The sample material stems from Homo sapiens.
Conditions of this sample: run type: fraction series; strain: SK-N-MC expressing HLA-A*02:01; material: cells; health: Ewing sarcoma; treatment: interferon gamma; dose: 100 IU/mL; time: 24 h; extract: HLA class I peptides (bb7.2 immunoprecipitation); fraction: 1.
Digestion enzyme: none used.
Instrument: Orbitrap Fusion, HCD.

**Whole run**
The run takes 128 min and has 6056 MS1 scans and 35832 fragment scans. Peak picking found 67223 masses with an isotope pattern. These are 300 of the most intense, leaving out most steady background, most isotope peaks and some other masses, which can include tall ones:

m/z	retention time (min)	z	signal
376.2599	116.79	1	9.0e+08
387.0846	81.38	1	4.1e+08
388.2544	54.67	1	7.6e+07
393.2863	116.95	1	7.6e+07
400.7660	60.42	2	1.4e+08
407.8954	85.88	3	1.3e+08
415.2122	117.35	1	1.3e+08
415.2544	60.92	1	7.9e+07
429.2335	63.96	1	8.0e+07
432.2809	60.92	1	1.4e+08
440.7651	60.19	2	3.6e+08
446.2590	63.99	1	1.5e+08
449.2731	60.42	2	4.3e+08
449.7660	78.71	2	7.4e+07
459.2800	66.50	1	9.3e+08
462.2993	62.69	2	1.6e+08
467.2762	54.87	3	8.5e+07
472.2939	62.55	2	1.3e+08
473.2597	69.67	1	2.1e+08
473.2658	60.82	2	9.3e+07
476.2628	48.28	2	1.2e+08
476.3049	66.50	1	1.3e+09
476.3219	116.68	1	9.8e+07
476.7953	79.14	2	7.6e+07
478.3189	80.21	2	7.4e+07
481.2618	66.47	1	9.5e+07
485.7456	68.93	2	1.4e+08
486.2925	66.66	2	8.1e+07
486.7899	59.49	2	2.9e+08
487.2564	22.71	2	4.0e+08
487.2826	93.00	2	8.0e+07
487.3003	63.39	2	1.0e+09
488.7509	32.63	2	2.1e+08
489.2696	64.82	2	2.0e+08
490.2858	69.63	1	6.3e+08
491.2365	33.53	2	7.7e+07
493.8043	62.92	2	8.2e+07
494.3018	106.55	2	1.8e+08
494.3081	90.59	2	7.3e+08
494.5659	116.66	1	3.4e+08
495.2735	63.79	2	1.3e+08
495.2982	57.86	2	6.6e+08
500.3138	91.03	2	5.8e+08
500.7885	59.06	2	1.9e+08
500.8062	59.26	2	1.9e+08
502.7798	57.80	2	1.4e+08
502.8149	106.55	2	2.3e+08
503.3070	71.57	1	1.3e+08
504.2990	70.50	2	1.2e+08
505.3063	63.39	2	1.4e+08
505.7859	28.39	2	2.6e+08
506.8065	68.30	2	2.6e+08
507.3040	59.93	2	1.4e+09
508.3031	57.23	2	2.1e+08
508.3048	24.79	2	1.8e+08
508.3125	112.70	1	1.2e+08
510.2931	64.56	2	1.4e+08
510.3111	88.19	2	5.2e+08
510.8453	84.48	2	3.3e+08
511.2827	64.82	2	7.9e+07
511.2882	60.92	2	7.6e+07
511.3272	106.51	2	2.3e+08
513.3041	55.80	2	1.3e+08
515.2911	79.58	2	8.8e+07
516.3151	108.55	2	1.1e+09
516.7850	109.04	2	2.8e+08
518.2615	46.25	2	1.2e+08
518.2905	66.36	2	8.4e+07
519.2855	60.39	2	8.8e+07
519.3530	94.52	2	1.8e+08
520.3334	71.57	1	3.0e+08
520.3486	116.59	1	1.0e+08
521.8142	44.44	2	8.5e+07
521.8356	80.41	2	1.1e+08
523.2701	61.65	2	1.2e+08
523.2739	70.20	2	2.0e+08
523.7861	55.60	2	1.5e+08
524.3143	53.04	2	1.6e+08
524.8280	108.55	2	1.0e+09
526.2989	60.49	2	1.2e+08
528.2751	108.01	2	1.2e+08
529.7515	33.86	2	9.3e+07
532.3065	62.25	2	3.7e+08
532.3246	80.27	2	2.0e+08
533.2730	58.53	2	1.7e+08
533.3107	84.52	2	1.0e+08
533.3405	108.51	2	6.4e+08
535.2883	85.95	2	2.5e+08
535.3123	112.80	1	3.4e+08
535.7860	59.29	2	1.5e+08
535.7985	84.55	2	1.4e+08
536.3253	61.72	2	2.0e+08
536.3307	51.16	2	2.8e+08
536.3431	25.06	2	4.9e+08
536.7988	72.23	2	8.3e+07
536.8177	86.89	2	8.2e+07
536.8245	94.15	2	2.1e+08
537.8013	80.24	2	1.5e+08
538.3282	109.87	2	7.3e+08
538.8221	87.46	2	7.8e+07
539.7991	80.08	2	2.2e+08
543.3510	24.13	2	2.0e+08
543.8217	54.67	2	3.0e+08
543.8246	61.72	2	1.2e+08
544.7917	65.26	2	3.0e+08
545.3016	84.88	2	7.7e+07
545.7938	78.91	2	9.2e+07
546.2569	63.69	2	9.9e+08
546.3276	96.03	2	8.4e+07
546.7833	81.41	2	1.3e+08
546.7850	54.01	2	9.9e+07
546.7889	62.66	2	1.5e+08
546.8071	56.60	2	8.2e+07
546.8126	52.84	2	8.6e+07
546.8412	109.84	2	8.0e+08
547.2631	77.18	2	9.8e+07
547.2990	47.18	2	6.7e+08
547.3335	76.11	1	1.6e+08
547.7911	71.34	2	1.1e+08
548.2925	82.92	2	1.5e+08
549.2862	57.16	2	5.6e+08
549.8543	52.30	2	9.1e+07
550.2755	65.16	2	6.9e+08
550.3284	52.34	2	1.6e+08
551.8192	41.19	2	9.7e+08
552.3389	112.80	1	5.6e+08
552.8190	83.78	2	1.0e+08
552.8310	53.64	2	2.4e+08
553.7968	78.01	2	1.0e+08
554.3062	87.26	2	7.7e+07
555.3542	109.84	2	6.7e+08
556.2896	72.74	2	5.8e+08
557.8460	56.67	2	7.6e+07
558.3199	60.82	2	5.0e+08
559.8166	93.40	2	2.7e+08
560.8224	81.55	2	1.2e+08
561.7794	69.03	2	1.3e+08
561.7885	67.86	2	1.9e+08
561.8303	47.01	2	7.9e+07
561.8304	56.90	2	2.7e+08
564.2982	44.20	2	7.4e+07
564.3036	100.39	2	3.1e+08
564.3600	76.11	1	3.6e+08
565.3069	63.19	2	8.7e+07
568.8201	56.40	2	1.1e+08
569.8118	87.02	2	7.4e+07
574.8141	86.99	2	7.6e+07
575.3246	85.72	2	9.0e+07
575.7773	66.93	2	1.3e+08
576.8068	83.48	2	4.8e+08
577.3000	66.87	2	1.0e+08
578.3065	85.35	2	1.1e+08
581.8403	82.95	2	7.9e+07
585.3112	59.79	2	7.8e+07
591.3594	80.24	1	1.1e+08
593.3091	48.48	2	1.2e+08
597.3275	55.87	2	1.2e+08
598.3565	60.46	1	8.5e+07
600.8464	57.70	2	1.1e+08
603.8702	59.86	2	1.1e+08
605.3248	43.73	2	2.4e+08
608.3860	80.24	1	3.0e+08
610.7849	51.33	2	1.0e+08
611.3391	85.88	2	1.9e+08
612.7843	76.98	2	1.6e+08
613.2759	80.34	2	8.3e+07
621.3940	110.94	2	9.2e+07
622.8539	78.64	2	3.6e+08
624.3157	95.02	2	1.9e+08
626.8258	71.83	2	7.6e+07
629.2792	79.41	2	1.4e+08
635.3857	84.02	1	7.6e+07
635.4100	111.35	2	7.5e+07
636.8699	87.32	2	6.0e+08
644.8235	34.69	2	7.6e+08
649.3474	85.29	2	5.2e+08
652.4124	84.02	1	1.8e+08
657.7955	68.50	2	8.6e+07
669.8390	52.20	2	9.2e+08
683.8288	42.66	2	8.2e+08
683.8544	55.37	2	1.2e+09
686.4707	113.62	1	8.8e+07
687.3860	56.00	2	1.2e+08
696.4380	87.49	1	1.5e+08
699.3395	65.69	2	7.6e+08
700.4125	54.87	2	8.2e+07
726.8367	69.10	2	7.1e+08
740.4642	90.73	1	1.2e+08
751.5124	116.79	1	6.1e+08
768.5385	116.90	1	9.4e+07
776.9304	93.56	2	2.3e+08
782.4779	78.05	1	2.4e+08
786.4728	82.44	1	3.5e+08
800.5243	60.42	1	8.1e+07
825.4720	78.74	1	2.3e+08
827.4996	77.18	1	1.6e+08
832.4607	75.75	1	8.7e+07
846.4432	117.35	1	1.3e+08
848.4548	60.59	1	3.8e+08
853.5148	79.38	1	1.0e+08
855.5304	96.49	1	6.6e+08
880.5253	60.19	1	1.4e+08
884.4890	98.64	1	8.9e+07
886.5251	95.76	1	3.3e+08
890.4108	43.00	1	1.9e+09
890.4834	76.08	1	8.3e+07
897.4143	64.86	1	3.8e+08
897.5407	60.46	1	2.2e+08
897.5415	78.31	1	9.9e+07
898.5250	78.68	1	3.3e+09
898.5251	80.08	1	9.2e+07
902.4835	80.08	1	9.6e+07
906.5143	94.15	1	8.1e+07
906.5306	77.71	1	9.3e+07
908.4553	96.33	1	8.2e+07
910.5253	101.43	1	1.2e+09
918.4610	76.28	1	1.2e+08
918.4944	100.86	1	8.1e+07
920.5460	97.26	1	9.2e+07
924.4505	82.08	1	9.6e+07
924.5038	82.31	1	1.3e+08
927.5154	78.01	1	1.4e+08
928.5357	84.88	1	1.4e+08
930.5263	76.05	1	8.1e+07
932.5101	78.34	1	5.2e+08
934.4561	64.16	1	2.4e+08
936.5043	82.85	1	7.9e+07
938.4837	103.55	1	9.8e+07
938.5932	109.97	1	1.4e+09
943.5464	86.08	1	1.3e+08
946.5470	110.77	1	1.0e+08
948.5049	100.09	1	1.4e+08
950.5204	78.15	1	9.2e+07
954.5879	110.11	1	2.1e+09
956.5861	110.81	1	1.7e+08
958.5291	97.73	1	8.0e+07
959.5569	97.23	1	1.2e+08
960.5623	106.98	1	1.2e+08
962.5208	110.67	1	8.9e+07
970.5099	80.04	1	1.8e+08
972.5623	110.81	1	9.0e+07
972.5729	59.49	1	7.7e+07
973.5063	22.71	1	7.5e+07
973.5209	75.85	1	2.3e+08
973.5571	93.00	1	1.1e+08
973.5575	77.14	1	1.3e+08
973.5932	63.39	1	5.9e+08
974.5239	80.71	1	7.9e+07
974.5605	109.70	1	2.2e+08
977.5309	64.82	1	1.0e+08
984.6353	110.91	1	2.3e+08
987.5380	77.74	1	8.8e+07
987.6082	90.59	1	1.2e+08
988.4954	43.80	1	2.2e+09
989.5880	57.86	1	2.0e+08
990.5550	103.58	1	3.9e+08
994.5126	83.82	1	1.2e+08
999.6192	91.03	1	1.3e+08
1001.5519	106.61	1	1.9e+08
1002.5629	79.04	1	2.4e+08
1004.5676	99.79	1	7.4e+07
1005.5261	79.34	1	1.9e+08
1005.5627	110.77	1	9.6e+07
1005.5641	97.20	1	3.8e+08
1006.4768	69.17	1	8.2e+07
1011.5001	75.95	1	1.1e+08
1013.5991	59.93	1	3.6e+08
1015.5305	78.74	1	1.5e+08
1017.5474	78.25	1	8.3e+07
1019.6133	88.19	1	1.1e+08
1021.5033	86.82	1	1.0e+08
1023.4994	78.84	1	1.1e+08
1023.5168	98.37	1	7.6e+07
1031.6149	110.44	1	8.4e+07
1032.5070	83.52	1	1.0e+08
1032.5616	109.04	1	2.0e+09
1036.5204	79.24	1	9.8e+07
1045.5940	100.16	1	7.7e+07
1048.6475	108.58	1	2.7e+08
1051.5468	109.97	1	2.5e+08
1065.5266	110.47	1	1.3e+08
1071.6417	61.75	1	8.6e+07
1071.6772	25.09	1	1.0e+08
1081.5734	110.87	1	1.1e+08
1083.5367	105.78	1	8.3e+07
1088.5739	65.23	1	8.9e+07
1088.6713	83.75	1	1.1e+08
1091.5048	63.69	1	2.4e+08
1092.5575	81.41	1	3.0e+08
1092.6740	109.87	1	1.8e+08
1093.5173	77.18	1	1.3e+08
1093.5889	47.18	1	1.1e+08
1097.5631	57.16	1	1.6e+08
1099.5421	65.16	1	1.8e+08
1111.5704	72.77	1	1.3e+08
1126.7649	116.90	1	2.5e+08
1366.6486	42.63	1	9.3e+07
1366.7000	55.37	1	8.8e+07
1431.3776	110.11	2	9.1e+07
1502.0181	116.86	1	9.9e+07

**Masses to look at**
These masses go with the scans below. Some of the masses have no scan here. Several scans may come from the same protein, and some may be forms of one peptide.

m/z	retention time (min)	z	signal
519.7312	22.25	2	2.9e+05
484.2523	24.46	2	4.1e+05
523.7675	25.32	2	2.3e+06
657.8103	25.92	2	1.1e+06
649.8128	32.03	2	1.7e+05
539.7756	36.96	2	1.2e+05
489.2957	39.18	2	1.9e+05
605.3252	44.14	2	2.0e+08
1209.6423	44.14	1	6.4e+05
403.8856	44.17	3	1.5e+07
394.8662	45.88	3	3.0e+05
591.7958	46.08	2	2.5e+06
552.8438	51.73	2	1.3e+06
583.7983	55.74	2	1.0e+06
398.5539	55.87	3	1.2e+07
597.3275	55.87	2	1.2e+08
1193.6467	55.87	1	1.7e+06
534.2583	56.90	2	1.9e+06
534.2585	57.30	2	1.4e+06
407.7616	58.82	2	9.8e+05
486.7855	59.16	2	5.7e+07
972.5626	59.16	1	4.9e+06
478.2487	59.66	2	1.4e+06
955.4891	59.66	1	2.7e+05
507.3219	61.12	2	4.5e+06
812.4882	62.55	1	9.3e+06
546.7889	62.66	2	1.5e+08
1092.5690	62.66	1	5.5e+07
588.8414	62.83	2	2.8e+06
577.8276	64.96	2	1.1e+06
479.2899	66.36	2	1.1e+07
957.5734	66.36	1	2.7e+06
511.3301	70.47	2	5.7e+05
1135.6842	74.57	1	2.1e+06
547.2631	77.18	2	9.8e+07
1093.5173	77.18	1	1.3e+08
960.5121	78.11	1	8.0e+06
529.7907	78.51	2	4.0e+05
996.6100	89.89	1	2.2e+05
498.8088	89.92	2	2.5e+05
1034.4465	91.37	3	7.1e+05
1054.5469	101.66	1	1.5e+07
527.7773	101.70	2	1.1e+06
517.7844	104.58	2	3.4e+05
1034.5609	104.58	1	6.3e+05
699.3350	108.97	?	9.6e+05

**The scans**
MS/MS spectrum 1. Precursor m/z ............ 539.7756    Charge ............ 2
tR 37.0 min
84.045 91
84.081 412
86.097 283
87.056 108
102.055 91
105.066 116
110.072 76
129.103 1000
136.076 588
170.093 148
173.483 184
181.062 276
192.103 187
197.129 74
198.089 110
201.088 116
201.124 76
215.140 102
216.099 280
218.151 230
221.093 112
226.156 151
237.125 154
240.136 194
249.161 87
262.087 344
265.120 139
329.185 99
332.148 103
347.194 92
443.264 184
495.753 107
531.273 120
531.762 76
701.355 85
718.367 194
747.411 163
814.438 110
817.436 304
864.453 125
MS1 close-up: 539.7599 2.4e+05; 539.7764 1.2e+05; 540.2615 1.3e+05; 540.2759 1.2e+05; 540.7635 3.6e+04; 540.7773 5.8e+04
Ranking:
1) YTLEEPKQA: highly likely
Peaks accounted for: 84.045 [immonium E-H2O], 84.081 [immonium K-NH3], 86.097 [immonium L/I], 102.055 [immonium E], 136.076 [immonium Y], 201.088 [y2-NH3], 237.125 [a2], 265.120 [b2], 329.185 [y3-NH3], 443.264 [y4], 701.355 [y6], 814.438 [y7]

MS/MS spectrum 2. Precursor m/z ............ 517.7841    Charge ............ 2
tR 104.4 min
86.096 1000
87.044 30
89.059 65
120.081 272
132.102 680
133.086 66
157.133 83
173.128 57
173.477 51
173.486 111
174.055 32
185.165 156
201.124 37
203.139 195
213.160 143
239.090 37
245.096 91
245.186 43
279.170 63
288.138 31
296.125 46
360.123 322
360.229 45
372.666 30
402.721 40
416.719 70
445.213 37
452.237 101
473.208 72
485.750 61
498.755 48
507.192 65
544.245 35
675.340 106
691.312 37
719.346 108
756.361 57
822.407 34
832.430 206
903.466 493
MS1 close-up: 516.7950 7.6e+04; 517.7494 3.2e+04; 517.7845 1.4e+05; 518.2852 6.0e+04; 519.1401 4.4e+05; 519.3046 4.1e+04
Ranking:
1) VLFPM(ox)DLAL: almost certain
Peaks accounted for: 86.096 [immonium L/I], 120.081 [immonium F], 132.102 [y1], 185.165 [a2], 203.139 [y2], 213.160 [b2], 245.096 [int. PM(ox)], 360.123 [int. PM(ox)D], 360.229 [b3], 473.208 [int. PM(ox)DL], 507.192 [int. FPM(ox)D], 544.245 [int. PM(ox)DLA], 675.340 [y6], 719.346 [b6], 822.407 [y7], 832.430 [b7], 903.466 [b8]

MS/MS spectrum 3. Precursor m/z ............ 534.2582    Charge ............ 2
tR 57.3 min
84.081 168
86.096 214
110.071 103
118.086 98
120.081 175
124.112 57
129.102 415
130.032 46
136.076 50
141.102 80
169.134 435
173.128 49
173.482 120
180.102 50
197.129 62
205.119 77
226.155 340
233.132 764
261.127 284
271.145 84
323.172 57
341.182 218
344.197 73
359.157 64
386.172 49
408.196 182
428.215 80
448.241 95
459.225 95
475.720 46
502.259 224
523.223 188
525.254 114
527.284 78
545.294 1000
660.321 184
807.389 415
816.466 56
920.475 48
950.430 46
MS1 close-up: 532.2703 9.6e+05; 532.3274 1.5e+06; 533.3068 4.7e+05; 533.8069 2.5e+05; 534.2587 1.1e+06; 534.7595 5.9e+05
Ranking:
1) M(ox)LFDPKDSV: almost certain
Peaks accounted for: 84.081 [immonium K-NH3], 86.096 [immonium L/I], 118.086 [y1], 120.081 [immonium F], 197.129 [b2-CH4SO], 205.119 [y2], 226.155 [int. PK], 233.132 [a2], 261.127 [b2], 341.182 [int. DPK], 344.197 [b3-CH4SO], 408.196 [b3], 428.215 [int. PKDS], 448.241 [y4], 459.225 [b4-CH4SO], 475.720 [b8++], 502.259 [precursor-CH4SO++], 523.223 [b4], 525.254 [precursor-H2O++], 527.284 [y5-H2O], 545.294 [y5], 660.321 [y6], 807.389 [y7], 920.475 [y8], 950.430 [b8]

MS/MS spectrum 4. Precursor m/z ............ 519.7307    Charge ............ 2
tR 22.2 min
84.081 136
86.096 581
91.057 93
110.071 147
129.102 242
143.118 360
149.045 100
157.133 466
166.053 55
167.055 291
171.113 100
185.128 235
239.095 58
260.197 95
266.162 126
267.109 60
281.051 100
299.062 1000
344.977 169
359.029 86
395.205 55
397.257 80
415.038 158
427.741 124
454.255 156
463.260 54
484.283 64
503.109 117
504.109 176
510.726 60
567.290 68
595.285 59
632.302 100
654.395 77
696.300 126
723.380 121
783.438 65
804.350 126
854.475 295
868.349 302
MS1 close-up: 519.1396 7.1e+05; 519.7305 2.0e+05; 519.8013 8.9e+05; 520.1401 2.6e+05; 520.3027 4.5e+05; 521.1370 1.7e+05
Ranking:
1) GLGDSRTGEM(ox): highly likely
Peaks accounted for: 86.096 [immonium L/I], 143.118 [a2], 166.053 [y1], 171.113 [b2], 510.726 [precursor-H2O++], 632.302 [y6-CH4SO], 696.300 [y6], 804.350 [y8-CH4SO], 868.349 [y8]
Apparently also in the isolation window: ALAEKEHKL, charge 2, m/z 519.80; its peaks: 185.128 [b2], 260.197 [y2], 397.257 [y3], 654.395 [y5], 783.438 [y6], 854.475 [y7]

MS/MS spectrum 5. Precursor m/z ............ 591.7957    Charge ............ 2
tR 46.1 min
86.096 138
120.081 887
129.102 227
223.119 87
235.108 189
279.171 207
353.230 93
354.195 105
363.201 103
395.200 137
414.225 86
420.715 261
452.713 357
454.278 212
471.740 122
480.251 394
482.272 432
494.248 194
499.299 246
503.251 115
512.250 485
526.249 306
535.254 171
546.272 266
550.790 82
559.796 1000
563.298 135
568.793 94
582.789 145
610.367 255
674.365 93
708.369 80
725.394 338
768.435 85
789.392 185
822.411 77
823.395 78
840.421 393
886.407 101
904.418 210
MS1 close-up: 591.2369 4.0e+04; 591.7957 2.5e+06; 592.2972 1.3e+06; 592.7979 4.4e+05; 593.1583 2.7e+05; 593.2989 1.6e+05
Ranking:
1) RM(ox)LEKDDFL: almost certain
Peaks accounted for: 86.096 [immonium L/I], 120.081 [immonium F], 279.171 [y2], 353.230 [b3-CH4SO], 395.200 [b6++], 452.713 [b7++], 482.272 [b4-CH4SO], 526.249 [b8++], 546.272 [b4], 559.796 [precursor-CH4SO++], 582.789 [precursor-H2O++], 610.367 [b5-CH4SO], 674.365 [b5], 725.394 [b6-CH4SO], 789.392 [b6], 840.421 [b7-CH4SO], 886.407 [b7-H2O], 904.418 [b7]

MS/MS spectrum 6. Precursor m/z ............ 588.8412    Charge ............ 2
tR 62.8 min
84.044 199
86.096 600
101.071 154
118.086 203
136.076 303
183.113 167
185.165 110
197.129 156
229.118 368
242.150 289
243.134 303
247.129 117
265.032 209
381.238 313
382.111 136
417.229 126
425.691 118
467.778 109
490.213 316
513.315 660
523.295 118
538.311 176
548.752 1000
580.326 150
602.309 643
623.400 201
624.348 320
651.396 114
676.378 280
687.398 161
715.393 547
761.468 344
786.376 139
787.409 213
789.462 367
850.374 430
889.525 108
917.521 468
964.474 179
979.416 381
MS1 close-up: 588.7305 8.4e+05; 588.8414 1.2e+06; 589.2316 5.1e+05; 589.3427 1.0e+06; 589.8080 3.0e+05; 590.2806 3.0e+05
Ranking:
1) RLKDYIQQL: almost certain
Peaks accounted for: 84.044 [immonium Q-NH3], 86.096 [immonium L/I], 101.071 [immonium Q], 136.076 [immonium Y], 242.150 [y2-H2O], 243.134 [y2-NH3], 513.315 [b4], 523.295 [b8++], 580.326 [precursor-NH3++], 676.378 [b5], 761.468 [a6], 789.462 [b6], 889.525 [a7], 917.521 [b7]

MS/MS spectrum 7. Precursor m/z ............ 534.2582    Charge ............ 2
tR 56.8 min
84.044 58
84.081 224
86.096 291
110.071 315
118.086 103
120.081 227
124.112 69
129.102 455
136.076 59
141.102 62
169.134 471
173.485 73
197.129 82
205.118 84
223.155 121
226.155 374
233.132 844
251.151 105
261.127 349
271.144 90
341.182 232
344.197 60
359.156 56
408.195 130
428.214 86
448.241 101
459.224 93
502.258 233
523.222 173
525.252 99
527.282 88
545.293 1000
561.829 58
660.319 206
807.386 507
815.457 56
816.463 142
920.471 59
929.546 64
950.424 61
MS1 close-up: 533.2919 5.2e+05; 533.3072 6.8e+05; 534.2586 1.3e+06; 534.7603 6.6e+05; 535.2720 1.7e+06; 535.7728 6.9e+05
Same precursor as scan 3 and at about the same time. Shared peaks include that scan's b8, y1, y2, y4, y5, y6, y7 and y8.
Ranking:
1) M(ox)LFDPKDSV: almost certain
Peaks accounted for: 84.081 [immonium K-NH3], 86.096 [immonium L/I], 118.086 [y1], 120.081 [immonium F], 197.129 [b2-CH4SO], 205.118 [y2], 226.155 [int. PK], 233.132 [a2], 261.127 [b2], 341.182 [int. DPK], 344.197 [b3-CH4SO], 408.195 [b3], 428.214 [int. PKDS], 448.241 [y4], 459.224 [b4-CH4SO], 502.258 [precursor-CH4SO++], 523.222 [b4], 525.252 [precursor-H2O++], 527.282 [y5-H2O], 545.293 [y5], 660.319 [y6], 807.386 [y7], 920.471 [y8], 950.424 [b8]

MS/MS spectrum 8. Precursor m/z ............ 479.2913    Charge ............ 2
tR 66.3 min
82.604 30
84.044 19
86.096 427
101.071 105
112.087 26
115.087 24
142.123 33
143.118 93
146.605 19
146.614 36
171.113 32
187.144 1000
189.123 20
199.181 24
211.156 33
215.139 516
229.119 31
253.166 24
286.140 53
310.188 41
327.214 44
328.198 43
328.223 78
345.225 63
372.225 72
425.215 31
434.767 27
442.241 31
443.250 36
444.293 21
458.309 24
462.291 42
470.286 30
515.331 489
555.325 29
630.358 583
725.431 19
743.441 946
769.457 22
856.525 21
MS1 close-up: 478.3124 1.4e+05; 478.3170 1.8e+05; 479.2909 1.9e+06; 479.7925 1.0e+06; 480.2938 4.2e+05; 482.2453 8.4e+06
Ranking:
1) TLIDGIRVA: highly likely
Peaks accounted for: 86.096 [immonium L/I], 112.087 [immonium R-NH3], 171.113 [y2-H2O], 187.144 [a2], 189.123 [y2], 215.139 [b2], 229.119 [int. ID], 286.140 [int. IDG], 327.214 [y3-H2O], 328.198 [y3-NH3], 328.223 [b3], 345.225 [y3], 372.225 [y7++], 434.767 [b8++], 442.241 [int. DGIR], 443.250 [b4], 458.309 [y4], 470.286 [precursor-H2O++], 515.331 [y5], 630.358 [y6], 725.431 [y7-H2O], 743.441 [y7], 769.457 [b7], 856.525 [y8]

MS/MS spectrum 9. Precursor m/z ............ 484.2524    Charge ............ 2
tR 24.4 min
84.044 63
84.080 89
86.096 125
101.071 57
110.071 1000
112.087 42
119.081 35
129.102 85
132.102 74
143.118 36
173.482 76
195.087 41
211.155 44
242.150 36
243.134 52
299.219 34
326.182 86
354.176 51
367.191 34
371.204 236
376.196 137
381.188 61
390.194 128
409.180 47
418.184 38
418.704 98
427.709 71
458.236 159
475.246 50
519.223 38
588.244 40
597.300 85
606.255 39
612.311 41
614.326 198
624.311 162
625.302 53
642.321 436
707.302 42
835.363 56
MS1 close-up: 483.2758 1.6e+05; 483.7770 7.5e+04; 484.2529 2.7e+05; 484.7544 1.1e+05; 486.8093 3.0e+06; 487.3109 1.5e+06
Ranking:
1) RVDSPSHGL: almost certain
Peaks accounted for: 86.096 [immonium L/I], 110.071 [immonium H], 112.087 [immonium R-NH3], 132.102 [y1], 195.087 [int. HG], 326.182 [y3], 354.176 [b3-NH3], 371.204 [b3], 381.188 [b7-H2O++], 390.194 [b7++], 418.704 [b8++], 458.236 [b4], 475.246 [precursor-H2O++], 597.300 [y6], 614.326 [a6], 624.311 [b6-H2O], 642.321 [b6]

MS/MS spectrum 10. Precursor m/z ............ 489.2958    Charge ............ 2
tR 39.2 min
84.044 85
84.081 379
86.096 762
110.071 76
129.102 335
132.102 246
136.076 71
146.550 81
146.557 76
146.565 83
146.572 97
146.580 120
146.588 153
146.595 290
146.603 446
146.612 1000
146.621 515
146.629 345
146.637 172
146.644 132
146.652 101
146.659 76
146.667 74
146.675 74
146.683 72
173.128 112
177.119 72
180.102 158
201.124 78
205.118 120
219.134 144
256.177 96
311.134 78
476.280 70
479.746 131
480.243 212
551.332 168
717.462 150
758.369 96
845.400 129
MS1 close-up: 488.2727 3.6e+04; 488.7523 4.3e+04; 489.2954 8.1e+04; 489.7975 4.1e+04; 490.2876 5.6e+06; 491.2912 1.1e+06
Ranking: no confident match

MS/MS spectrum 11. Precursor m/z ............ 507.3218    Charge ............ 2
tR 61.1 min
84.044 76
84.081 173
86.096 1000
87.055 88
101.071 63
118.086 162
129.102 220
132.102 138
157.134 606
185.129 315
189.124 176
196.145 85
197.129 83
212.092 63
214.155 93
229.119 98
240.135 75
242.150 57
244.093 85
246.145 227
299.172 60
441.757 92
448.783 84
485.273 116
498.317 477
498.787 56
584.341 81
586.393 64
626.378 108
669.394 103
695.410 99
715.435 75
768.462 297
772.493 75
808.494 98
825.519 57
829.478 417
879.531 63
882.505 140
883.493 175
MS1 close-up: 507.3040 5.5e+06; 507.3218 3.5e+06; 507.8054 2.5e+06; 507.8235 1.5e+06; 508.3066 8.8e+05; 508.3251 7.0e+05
Ranking:
1) QIKDVKIGL: about even
2) QLTQKLLAV: about even
The evidence is split between these peptides.
Peaks accounted for under the best match: 84.044 [immonium Q-NH3], 84.081 [immonium K-NH3], 86.096 [immonium L/I], 101.071 [a1], 132.102 [y1], 189.124 [y2], 214.155 [a2], 242.150 [b2], 485.273 [b4], 498.317 [precursor-H2O++], 584.341 [b5], 695.410 [b6-NH3], 772.493 [y7], 808.494 [b7-NH3], 825.519 [b7]
Apparently also in the isolation window: ALNEKLVNL, charge 2, m/z 507.30; its peaks: 185.129 [b2], 246.145 [y2], 299.172 [b3], 586.393 [y5], 669.394 [b6], 715.435 [y6], 768.462 [b7], 829.478 [y7], 882.505 [b8]

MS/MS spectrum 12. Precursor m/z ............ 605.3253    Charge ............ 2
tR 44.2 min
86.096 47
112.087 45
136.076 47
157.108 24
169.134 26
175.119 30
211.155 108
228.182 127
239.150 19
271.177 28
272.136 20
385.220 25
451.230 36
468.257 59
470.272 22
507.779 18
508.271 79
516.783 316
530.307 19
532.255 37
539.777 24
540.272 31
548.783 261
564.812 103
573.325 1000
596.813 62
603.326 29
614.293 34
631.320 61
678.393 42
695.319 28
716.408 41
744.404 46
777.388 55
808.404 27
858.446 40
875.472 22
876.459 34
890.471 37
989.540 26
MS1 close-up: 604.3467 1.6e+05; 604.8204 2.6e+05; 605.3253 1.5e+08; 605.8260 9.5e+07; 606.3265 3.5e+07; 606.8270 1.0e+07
Ranking:
1) RVM(ox)EYINRL: almost certain
Peaks accounted for: 86.096 [immonium L/I], 112.087 [immonium R-NH3], 136.076 [immonium Y], 228.182 [a2], 239.150 [b2-NH3], 271.177 [y2-NH3], 385.220 [y3-NH3], 468.257 [b4-CH4SO], 532.255 [b4], 539.777 [b8++], 573.325 [precursor-CH4SO++], 596.813 [precursor-NH3++], 631.320 [b5-CH4SO], 678.393 [y5], 695.319 [b5], 744.404 [b6-CH4SO], 808.404 [b6], 858.446 [b7-CH4SO], 890.471 [y7-CH4SO], 989.540 [y8-CH4SO]

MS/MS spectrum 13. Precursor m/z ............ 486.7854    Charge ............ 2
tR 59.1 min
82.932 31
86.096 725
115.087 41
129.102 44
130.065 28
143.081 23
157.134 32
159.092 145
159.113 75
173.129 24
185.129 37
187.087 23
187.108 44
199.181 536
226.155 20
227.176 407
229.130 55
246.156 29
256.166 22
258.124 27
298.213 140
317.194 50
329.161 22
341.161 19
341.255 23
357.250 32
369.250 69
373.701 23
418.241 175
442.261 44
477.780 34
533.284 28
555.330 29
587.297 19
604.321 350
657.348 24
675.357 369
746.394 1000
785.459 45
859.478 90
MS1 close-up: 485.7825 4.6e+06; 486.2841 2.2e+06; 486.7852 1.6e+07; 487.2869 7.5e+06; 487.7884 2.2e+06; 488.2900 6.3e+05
Ranking:
1) LLAAWTARA: almost certain
Peaks accounted for: 86.096 [immonium L/I], 115.087 [int. AA-CO], 143.081 [int. AA], 157.134 [int. LA-CO], 159.092 [immonium W], 185.129 [int. LA], 199.181 [a2], 227.176 [b2], 229.130 [y2-NH3], 246.156 [y2], 256.166 [int. LAA], 258.124 [int. AW], 298.213 [b3], 317.194 [y3], 329.161 [int. AAW], 341.255 [a4], 369.250 [b4], 373.701 [y7++], 418.241 [y4], 442.261 [b8++], 477.780 [precursor-H2O++], 555.330 [b5], 587.297 [y5-NH3], 604.321 [y5], 657.348 [y6-H2O], 675.357 [y6], 746.394 [y7], 859.478 [y8]

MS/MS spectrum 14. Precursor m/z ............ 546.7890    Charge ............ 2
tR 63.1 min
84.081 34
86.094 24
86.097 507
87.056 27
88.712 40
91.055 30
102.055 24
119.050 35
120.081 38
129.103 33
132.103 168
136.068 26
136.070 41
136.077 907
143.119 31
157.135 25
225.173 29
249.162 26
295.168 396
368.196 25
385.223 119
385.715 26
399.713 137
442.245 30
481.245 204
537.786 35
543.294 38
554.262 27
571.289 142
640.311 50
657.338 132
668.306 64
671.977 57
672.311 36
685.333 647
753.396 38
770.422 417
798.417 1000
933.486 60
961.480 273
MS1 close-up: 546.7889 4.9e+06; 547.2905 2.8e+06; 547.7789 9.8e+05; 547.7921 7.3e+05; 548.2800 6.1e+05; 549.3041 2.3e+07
Ranking:
1) RLDGENIYI: almost certain
Peaks accounted for: 86.097 [immonium L/I], 87.056 [immonium N], 102.055 [immonium E], 132.103 [y1], 136.077 [immonium Y], 295.168 [y2], 368.196 [b3-NH3], 385.223 [b3], 399.713 [b7++], 442.245 [b4], 481.245 [b8++], 537.786 [precursor-H2O++], 543.294 [a5], 554.262 [b5-NH3], 571.289 [b5], 657.338 [a6], 668.306 [b6-NH3], 685.333 [b6], 770.422 [a7], 798.417 [b7], 933.486 [a8], 961.480 [b8]

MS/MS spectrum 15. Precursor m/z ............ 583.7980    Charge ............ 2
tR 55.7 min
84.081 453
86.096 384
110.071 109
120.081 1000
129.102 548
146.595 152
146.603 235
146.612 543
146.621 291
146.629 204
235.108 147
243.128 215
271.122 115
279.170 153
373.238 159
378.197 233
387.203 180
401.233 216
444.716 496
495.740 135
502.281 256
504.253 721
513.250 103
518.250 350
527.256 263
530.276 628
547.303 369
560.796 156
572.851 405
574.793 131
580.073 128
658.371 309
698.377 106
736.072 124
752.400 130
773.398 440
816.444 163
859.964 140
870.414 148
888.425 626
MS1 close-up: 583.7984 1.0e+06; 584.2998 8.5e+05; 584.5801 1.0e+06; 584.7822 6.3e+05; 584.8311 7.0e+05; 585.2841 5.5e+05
Against scan 5, this peptide measures about 16.00 Da lighter. Shared peaks include that scan's y2. Shifted by that mass, divided by the ion's charge: scan 5's b4 to 530.276, b5 to 658.371, b6 to 773.398, b6++ to 387.203, b7 to 888.425.
Ranking:
1) RMLEKDDFL: almost certain
Peaks accounted for: 84.081 [immonium K-NH3], 86.096 [immonium L/I], 120.081 [immonium F], 271.122 [b2-NH3], 279.170 [y2], 373.238 [a3], 378.197 [b6-H2O++], 387.203 [b6++], 401.233 [b3], 444.716 [b7++], 502.281 [a4], 513.250 [b4-NH3], 518.250 [b8++], 530.276 [b4], 574.793 [precursor-H2O++], 658.371 [b5], 773.398 [b6], 870.414 [b7-H2O], 888.425 [b7]

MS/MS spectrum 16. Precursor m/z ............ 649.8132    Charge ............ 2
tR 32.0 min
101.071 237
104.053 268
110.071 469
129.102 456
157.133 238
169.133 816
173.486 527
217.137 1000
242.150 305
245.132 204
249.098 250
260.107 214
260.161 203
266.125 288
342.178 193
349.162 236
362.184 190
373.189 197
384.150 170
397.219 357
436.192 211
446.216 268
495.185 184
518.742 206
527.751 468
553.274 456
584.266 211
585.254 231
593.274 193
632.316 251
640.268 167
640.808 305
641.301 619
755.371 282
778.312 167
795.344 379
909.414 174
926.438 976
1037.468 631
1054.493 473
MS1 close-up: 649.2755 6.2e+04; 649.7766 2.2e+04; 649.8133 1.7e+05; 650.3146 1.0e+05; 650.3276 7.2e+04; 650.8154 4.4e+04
Ranking:
1) IMQGNTEQHQL: almost certain
Peaks accounted for: 101.071 [immonium Q], 104.053 [immonium M], 110.071 [immonium H], 217.137 [a2], 242.150 [y2-H2O], 245.132 [b2], 260.107 [int. MQ], 260.161 [y2], 266.125 [int. QH], 373.189 [b3], 397.219 [y3], 518.742 [y9-H2O++], 527.751 [y9++], 584.266 [b10++], 593.274 [y10++], 640.808 [precursor-H2O++], 641.301 [precursor-NH3++], 755.371 [y6], 909.414 [y8-NH3], 926.438 [y8], 1037.468 [y9-NH3], 1054.493 [y9]

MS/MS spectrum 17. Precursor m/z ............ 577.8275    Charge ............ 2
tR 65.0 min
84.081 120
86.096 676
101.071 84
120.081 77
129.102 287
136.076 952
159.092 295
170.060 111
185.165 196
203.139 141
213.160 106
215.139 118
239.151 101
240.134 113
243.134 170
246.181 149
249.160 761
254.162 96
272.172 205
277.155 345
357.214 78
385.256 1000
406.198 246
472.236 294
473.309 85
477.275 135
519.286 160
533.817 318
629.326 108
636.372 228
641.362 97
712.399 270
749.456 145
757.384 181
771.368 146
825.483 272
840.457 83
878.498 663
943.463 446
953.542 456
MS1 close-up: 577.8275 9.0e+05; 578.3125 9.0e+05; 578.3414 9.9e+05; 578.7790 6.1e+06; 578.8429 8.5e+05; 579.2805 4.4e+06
Ranking:
1) YIEIYVQKV: almost certain
Peaks accounted for: 84.081 [immonium K-NH3], 86.096 [immonium L/I], 101.071 [immonium Q], 136.076 [immonium Y], 215.139 [int. IE-CO], 243.134 [int. IE], 246.181 [y2], 249.160 [a2], 277.155 [b2], 357.214 [y3-NH3], 406.198 [b3], 473.309 [y4], 519.286 [b4], 636.372 [y5], 749.456 [y6], 878.498 [y7]

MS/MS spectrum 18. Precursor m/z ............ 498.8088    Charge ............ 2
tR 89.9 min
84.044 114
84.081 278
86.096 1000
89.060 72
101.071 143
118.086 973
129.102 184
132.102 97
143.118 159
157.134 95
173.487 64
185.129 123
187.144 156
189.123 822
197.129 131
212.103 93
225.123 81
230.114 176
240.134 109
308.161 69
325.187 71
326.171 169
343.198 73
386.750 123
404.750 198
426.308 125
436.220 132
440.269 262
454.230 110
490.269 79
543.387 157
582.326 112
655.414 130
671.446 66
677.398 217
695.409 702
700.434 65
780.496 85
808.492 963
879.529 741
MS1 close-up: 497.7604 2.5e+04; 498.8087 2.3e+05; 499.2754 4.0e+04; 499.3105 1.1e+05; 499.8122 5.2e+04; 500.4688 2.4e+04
Ranking:
1) (pyro)-QLTQKLLAV: almost certain
Peaks accounted for: 84.044 [a1], 84.081 [immonium K-NH3], 86.096 [immonium L/I], 101.071 [immonium Q], 118.086 [y1], 157.134 [int. LA-CO], 185.129 [int. LA], 189.123 [y2], 197.129 [a2], 212.103 [int. TQ-H2O], 225.123 [b2], 230.114 [int. TQ], 308.161 [b3-H2O], 325.187 [int. LTQ-H2O], 326.171 [b3], 343.198 [int. LTQ], 386.750 [y7++], 404.750 [b7++], 426.308 [int. KLLA], 436.220 [b4-H2O], 440.269 [b8++], 454.230 [b4], 543.387 [y5], 582.326 [b5], 671.446 [y6], 677.398 [b6-H2O], 695.409 [b6], 780.496 [a7], 808.492 [b7], 879.529 [b8]

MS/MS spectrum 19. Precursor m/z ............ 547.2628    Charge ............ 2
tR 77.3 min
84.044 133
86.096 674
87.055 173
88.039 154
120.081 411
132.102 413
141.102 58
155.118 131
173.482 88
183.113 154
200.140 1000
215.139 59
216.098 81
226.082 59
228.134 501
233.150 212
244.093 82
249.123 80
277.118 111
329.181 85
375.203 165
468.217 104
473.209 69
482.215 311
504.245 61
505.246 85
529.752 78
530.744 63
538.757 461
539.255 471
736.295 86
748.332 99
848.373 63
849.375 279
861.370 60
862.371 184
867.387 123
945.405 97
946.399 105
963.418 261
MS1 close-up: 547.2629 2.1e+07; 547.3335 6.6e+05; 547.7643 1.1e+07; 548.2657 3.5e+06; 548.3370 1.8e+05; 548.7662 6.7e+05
Ranking:
1) NLFEDQNTL: almost certain
Peaks accounted for: 84.044 [immonium E-H2O], 86.096 [immonium L/I], 87.055 [a1], 88.039 [immonium D], 120.081 [immonium F], 132.102 [y1], 200.140 [a2], 215.139 [y2-H2O], 216.098 [int. NT], 228.134 [b2], 233.150 [y2], 244.093 [int. DQ], 249.123 [int. FE-CO], 277.118 [int. FE], 329.181 [y3-H2O], 375.203 [b3], 504.245 [b4], 848.373 [y7-H2O], 861.370 [b7]

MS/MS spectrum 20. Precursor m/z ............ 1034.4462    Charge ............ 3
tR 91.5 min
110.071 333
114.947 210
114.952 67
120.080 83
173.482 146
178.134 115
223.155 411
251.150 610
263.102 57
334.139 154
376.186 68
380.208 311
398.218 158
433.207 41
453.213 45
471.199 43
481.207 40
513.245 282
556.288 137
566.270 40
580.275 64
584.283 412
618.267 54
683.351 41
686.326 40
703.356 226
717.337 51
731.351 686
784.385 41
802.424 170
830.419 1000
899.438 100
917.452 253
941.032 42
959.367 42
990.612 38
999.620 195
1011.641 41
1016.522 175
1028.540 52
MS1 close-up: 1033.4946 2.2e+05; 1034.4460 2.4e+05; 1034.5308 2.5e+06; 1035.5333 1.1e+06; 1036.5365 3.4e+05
Ranking: no confident match

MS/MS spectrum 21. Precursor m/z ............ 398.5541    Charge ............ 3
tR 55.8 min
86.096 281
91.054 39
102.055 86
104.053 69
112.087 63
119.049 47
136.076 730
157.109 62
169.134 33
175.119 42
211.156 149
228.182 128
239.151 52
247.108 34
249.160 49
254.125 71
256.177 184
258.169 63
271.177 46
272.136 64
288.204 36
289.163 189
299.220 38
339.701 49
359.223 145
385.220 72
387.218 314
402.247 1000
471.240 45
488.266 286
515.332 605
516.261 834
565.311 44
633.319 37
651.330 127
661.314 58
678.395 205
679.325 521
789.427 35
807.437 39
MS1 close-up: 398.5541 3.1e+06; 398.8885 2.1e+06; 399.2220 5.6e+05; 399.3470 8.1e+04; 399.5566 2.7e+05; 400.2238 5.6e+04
Against scan 12, this peptide measures about 16.00 Da lighter. The peaks in common include scan 12's y5. Moved by the same mass: scan 12's b4 to 516.261, b5 to 679.325.
Ranking:
1) RVMEYINRL: almost certain
Peaks accounted for: 86.096 [immonium L/I], 102.055 [immonium E], 104.053 [immonium M], 112.087 [immonium R-NH3], 136.076 [immonium Y], 228.182 [a2], 239.151 [b2-NH3], 256.177 [b2], 258.169 [y4++], 271.177 [y2-NH3], 288.204 [y2], 339.701 [y5++], 359.223 [a3], 385.220 [y3-NH3], 387.218 [b3], 402.247 [y3], 488.266 [a4], 515.332 [y4], 516.261 [b4], 651.330 [a5], 661.314 [b5-H2O], 678.395 [y5], 679.325 [b5], 789.427 [y6-H2O], 807.437 [y6]

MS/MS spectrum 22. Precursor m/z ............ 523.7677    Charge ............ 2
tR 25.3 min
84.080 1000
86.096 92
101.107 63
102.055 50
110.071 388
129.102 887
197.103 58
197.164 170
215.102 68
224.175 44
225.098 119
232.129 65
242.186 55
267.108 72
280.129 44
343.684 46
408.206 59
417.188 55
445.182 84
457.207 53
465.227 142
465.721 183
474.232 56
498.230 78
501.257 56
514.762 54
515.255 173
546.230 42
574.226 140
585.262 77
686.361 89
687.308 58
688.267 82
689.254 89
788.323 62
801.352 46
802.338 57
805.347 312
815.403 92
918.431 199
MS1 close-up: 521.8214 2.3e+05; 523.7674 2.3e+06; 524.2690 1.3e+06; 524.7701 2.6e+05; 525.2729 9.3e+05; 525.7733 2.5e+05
Ranking:
1) KIGYSHENV: almost certain
Peaks accounted for: 84.080 [immonium K-NH3], 86.096 [immonium L/I], 101.107 [a1], 102.055 [immonium E], 110.071 [immonium H], 215.102 [y2-NH3], 224.175 [b2-H2O], 232.129 [y2], 242.186 [b2], 343.684 [b6++], 408.206 [b7++], 445.182 [int. GYSH], 465.227 [b8++], 498.230 [y4], 514.762 [precursor-H2O++], 515.255 [precursor-NH3++], 585.262 [y5], 686.361 [b6], 788.323 [y7-NH3], 805.347 [y7], 815.403 [b7], 918.431 [y8]

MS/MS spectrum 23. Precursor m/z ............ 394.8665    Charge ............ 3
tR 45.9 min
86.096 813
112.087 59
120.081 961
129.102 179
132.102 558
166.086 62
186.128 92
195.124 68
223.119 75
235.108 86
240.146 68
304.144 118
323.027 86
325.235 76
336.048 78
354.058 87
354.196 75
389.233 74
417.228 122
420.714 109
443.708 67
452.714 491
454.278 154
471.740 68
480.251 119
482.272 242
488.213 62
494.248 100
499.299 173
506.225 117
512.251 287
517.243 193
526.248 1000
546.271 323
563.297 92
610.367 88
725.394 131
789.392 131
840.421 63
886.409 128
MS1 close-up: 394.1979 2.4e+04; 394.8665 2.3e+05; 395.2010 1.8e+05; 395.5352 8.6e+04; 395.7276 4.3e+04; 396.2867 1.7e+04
Same neutral mass as scan 5, at another charge and at about the same time. The peaks in common include scan 5's b4, b6, b7++ and b8++.
Ranking:
1) RM(ox)LEKDDFL: almost certain
Peaks accounted for: 86.096 [immonium L/I], 112.087 [immonium R-NH3], 120.081 [immonium F], 132.102 [y1], 240.146 [b2-CH4SO], 304.144 [b2], 389.233 [a3], 417.228 [b3], 443.708 [b7-H2O++], 452.714 [b7++], 482.272 [b4-CH4SO], 506.225 [int. KDDF], 517.243 [b8-H2O++], 526.248 [b8++], 546.271 [b4], 610.367 [b5-CH4SO], 725.394 [b6-CH4SO], 789.392 [b6], 840.421 [b7-CH4SO], 886.409 [b7-H2O]

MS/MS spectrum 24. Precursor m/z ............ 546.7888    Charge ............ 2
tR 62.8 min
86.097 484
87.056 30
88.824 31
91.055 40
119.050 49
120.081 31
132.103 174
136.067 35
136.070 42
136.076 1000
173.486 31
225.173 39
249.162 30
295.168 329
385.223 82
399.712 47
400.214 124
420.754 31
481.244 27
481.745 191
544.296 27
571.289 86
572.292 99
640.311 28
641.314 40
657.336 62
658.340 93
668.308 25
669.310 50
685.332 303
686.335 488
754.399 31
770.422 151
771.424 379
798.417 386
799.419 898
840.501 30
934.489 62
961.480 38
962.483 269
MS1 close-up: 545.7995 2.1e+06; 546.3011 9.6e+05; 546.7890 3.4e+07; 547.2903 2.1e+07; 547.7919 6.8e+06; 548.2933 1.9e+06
The same precursor as scan 14 and at about the same time. Shared peaks include that scan's b5, b6, b7, b7++, b8, b8++, y1 and y2.
Ranking:
1) RLDGENIYI: almost certain
Peaks accounted for: 86.097 [immonium L/I], 87.056 [immonium N], 132.103 [y1], 136.076 [immonium Y], 295.168 [y2], 385.223 [b3], 399.712 [b7++], 481.244 [b8++], 571.289 [b5], 657.336 [a6], 668.308 [b6-NH3], 685.332 [b6], 770.422 [a7], 798.417 [b7], 961.480 [b8]

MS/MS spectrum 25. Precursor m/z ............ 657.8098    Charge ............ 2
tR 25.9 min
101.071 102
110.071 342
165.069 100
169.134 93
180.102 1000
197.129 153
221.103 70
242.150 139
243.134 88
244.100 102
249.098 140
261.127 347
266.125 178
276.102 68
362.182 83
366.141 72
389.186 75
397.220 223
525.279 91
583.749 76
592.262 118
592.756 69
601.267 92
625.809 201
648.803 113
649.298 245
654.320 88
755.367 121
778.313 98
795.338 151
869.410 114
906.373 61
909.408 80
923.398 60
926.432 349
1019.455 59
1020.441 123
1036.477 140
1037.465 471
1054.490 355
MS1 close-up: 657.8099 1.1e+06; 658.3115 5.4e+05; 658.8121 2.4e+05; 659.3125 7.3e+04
Compared with scan 16, the neutral mass is about 15.99 Da heavier. Shared peaks include that scan's y3, y6, y8 and y9. Shifted by that mass, divided by the ion's charge: scan 16's b2 to 261.127, b3 to 389.186, b10++ to 592.262, y10++ to 601.267.
Ranking:
1) IM(ox)QGNTEQHQL: almost certain
Peaks accounted for: 101.071 [immonium Q], 110.071 [immonium H], 197.129 [b2-CH4SO], 242.150 [y2-H2O], 243.134 [y2-NH3], 261.127 [b2], 266.125 [int. QH], 276.102 [int. M(ox)Q], 389.186 [b3], 397.220 [y3], 525.279 [y4], 583.749 [b10-NH3++], 592.262 [b10++], 592.756 [y10-NH3++], 601.267 [y10++], 625.809 [precursor-CH4SO++], 648.803 [precursor-H2O++], 649.298 [precursor-NH3++], 654.320 [y5], 755.367 [y6], 869.410 [y7], 909.408 [y8-NH3], 926.432 [y8], 1036.477 [y9-H2O], 1054.490 [y9]

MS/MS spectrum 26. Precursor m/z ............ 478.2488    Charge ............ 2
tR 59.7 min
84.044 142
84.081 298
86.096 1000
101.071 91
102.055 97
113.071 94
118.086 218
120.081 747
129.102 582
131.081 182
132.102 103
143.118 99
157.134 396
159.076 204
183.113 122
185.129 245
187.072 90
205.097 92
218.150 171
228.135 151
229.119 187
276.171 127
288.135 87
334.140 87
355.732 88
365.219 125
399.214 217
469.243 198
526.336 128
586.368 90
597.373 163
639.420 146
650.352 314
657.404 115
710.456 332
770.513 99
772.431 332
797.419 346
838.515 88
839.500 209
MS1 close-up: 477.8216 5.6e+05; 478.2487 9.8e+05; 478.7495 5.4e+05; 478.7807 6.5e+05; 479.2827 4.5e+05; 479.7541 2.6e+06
Ranking:
1) GTFGEVFKA: almost certain
Peaks accounted for: 84.044 [immonium E-H2O], 84.081 [immonium K-NH3], 102.055 [immonium E], 120.081 [immonium F], 131.081 [a2], 159.076 [b2], 218.150 [y2], 288.135 [b3-H2O], 334.140 [int. FGE], 365.219 [y3], 399.214 [y7++], 469.243 [precursor-H2O++], 650.352 [y6], 797.419 [y7]
Apparently also in the isolation window: KVANIIAEV, charge 2, m/z 478.79; its peaks: 118.086 [y1], 526.336 [b5], 639.420 [b6], 710.456 [b7], 839.500 [b8]

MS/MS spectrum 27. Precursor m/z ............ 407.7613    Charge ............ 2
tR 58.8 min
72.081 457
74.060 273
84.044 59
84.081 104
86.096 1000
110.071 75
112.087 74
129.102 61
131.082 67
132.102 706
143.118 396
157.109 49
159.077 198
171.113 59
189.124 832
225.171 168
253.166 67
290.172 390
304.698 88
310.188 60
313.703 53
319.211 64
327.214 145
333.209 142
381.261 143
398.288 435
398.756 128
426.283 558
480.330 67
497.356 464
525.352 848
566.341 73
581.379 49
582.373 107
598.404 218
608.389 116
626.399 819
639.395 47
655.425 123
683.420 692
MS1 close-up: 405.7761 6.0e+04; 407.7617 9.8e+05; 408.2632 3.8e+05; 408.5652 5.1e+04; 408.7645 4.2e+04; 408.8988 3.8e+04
Ranking: unknown

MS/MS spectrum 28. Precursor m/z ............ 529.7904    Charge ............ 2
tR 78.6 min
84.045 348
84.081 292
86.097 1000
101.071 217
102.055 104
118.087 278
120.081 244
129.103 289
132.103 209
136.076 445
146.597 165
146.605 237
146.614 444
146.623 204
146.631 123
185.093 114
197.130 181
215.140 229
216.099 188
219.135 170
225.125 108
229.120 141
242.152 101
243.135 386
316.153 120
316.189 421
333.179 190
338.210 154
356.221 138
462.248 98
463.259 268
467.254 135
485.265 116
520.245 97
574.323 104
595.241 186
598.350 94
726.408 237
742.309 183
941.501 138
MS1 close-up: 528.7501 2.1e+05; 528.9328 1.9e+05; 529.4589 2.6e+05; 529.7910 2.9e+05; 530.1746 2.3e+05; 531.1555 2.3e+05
Ranking:
1) ELLELQSQV: almost certain
Peaks accounted for: 84.045 [immonium E-H2O], 86.097 [immonium L/I], 101.071 [immonium Q], 102.055 [a1], 118.087 [y1], 215.140 [a2], 216.099 [int. QS], 225.125 [b2-H2O], 229.120 [y2-NH3], 242.152 [int. LQ], 243.135 [b2], 316.153 [y3-NH3], 333.179 [y3], 338.210 [b3-H2O], 356.221 [b3], 467.254 [b4-H2O], 485.265 [b4], 574.323 [y5], 598.350 [b5], 726.408 [b6], 941.501 [b8]

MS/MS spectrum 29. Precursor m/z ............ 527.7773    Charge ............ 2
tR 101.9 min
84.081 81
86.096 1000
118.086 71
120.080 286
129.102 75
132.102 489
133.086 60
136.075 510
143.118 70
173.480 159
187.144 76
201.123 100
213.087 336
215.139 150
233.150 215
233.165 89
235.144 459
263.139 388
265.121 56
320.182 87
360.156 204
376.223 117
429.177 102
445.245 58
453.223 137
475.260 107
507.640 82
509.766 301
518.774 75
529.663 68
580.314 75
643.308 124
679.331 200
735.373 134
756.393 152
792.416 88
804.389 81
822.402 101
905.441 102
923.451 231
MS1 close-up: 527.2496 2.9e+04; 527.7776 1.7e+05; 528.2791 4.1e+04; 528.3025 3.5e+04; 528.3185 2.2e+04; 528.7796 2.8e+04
Ranking:
1) YVLPDFSTI: almost certain
Peaks accounted for: 86.096 [immonium L/I], 120.080 [immonium F], 132.102 [y1], 136.075 [immonium Y], 213.087 [int. PD], 215.139 [y2-H2O], 233.150 [y2], 235.144 [a2], 263.139 [b2], 320.182 [y3], 360.156 [int. PDF], 376.223 [b3], 518.774 [precursor-H2O++], 679.331 [y6], 735.373 [b6], 792.416 [y7], 804.389 [b7-H2O], 822.402 [b7], 905.441 [b8-H2O], 923.451 [b8]

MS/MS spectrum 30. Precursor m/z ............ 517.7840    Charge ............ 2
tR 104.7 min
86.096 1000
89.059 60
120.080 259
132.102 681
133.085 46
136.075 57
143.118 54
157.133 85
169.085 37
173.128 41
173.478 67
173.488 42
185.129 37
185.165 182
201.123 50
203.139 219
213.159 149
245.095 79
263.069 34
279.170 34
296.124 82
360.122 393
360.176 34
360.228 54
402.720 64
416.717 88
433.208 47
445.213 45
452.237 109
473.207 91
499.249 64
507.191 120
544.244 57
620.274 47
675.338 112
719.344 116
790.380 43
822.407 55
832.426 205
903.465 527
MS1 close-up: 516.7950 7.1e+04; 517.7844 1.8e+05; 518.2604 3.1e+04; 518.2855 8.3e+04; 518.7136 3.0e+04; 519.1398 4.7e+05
The same precursor as scan 2 and at about the same time. Recurring here: scan 2's b3, b6, b7, b8, y1, y2, y6 and y7.
Ranking:
1) VLFPM(ox)DLAL: almost certain
Peaks accounted for: 86.096 [immonium L/I], 120.080 [immonium F], 132.102 [y1], 185.129 [y2-H2O], 185.165 [a2], 203.139 [y2], 213.159 [b2], 245.095 [int. PM(ox)], 263.069 [int. M(ox)D], 360.122 [int. PM(ox)D], 360.228 [b3], 473.207 [int. PM(ox)DL], 507.191 [int. FPM(ox)D], 544.244 [int. PM(ox)DLA], 675.338 [y6], 719.344 [b6], 822.407 [y7], 832.426 [b7], 903.465 [b8]

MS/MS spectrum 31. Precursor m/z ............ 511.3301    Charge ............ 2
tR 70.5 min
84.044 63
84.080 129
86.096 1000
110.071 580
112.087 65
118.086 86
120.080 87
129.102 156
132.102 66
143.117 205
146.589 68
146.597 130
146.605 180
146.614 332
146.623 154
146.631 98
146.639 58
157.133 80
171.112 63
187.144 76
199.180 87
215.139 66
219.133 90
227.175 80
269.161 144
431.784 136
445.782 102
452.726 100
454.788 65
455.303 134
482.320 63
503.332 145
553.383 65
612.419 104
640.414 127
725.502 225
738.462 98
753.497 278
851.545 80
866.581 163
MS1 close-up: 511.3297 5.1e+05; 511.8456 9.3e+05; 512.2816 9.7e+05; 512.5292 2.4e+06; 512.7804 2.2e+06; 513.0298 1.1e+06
Ranking:
1) GLLIRSIHL: highly likely
Peaks accounted for: 86.096 [immonium L/I], 110.071 [immonium H], 112.087 [immonium R-NH3], 132.102 [y1], 143.117 [a2], 171.112 [b2], 199.180 [int. LL-CO], 227.175 [int. LL], 269.161 [y2], 445.782 [b8++], 553.383 [b5], 612.419 [a6], 640.414 [b6], 725.502 [a7], 738.462 [y6], 753.497 [b7], 851.545 [y7]

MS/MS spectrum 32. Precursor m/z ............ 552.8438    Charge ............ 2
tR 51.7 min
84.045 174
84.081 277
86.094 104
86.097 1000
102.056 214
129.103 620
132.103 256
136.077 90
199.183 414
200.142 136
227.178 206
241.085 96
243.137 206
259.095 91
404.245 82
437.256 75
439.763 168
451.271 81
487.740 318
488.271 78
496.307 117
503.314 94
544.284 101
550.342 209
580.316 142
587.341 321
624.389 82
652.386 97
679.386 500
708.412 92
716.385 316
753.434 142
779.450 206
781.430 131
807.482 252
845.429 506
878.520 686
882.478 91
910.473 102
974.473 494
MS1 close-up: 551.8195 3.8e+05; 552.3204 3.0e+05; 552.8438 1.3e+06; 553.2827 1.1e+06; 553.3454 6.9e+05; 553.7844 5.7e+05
Ranking:
1) LLAKELYRV: almost certain
Peaks accounted for: 84.045 [immonium E-H2O], 84.081 [immonium K-NH3], 86.097 [immonium L/I], 102.056 [immonium E], 136.077 [immonium Y], 199.183 [a2], 200.142 [int. AK], 227.178 [b2], 243.137 [int. EL], 404.245 [y6++], 437.256 [y3], 439.763 [y7++], 496.307 [y8++], 550.342 [y4], 679.386 [y5], 807.482 [y6], 878.520 [y7]
Apparently also in the isolation window: RLM(ox)AVEEEL, charge 2, m/z 553.28; its peaks: 132.103 [y1], 488.271 [b4], 587.341 [b5], 716.385 [b6], 845.429 [b7], 974.473 [b8]

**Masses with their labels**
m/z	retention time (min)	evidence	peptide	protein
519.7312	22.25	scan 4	GLGDSRTGEM(ox)	POLR3D
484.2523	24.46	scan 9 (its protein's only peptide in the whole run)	RVDSPSHGL	DAXX (rests on one peptide)
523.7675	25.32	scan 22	KIGYSHENV	ACTR6
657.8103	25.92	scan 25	IM(ox)QGNTEQHQL	CDK9
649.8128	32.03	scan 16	IMQGNTEQHQL	CDK9
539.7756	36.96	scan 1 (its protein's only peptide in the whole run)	YTLEEPKQA	SDC3 (rests on one peptide)
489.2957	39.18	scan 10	unknown	-
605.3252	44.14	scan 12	RVM(ox)EYINRL	CLTC
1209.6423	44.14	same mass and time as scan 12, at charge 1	RVM(ox)EYINRL	CLTC
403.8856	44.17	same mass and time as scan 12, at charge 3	RVM(ox)EYINRL	CLTC
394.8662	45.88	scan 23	RM(ox)LEKDDFL	POLR3D
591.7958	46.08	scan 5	RM(ox)LEKDDFL	POLR3D
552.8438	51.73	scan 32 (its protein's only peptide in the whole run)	LLAKELYRV	RUBCNL (rests on one peptide)
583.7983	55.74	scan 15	RMLEKDDFL	POLR3D
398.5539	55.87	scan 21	RVMEYINRL	CLTC
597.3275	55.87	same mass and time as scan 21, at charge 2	RVMEYINRL	CLTC
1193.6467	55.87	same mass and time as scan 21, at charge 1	RVMEYINRL	CLTC
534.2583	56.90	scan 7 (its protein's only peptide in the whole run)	M(ox)LFDPKDSV	P3H4 (rests on one peptide)
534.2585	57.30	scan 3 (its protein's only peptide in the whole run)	M(ox)LFDPKDSV	P3H4 (rests on one peptide)
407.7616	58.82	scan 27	unknown	-
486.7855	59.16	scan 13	LLAAWTARA	APP
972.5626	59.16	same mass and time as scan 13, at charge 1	LLAAWTARA	APP
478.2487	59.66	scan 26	GTFGEVFKA	CDK9
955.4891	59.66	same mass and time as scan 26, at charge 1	GTFGEVFKA	CDK9
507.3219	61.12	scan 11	QIKDVKIGL (only a guess)	-
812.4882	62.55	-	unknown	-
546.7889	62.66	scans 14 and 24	RLDGENIYI	EPB41
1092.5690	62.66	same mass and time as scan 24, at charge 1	RLDGENIYI	EPB41
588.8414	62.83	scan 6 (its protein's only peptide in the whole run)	RLKDYIQQL	MCC (rests on one peptide)
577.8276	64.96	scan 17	YIEIYVQKV	CLTC (or a close relative)
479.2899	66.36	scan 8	TLIDGIRVA	FAM83D
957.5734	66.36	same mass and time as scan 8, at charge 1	TLIDGIRVA	FAM83D
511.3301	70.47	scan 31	GLLIRSIHL	RALGAPB
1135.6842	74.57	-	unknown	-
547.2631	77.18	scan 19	NLFEDQNTL	CSE1L
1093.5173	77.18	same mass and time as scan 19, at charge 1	NLFEDQNTL	CSE1L
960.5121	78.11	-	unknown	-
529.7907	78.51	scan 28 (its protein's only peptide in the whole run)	ELLELQSQV	RRP36 (rests on one peptide)
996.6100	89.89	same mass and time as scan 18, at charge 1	(pyro)-QLTQKLLAV	CSE1L
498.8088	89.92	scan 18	(pyro)-QLTQKLLAV	CSE1L
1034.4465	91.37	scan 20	unknown	-
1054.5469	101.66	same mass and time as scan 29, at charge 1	YVLPDFSTI	ACTR6
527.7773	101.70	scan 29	YVLPDFSTI	ACTR6
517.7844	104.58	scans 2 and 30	VLFPM(ox)DLAL	PTPN14
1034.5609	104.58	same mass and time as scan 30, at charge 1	VLFPM(ox)DLAL	PTPN14
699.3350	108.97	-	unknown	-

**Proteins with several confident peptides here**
- Scans 4, 5, 15 and 23: 2 peptides of DNA-directed RNA polymerase III subunit RPC4 (POLR3D, P05423). These scans cover residues 156-164 and 364-373 of its 398 residues.
- Scans 12, 17 and 21: 2 peptides of Clathrin heavy chain 1 (CLTC, Q00610). These scans cover residues 799-807 and 1039-1047 of its 1675 residues. 1 of the peptides could also come from a close relative.
- Scans 16, 25 and 26: 2 peptides of Cyclin-dependent kinase 9 (CDK9, P50750). These scans cover residues 28-36 and 228-238 of its 372 residues.
- Scans 18 and 19: 2 peptides of Exportin-2 (CSE1L, P55060). These scans cover residues 332-340 and 597-605 of its 971 residues.
- Scans 22 and 29: 2 peptides of Actin-related protein 6 (ACTR6, Q9GZN1). These scans cover residues 14-22 and 236-244 of its 396 residues.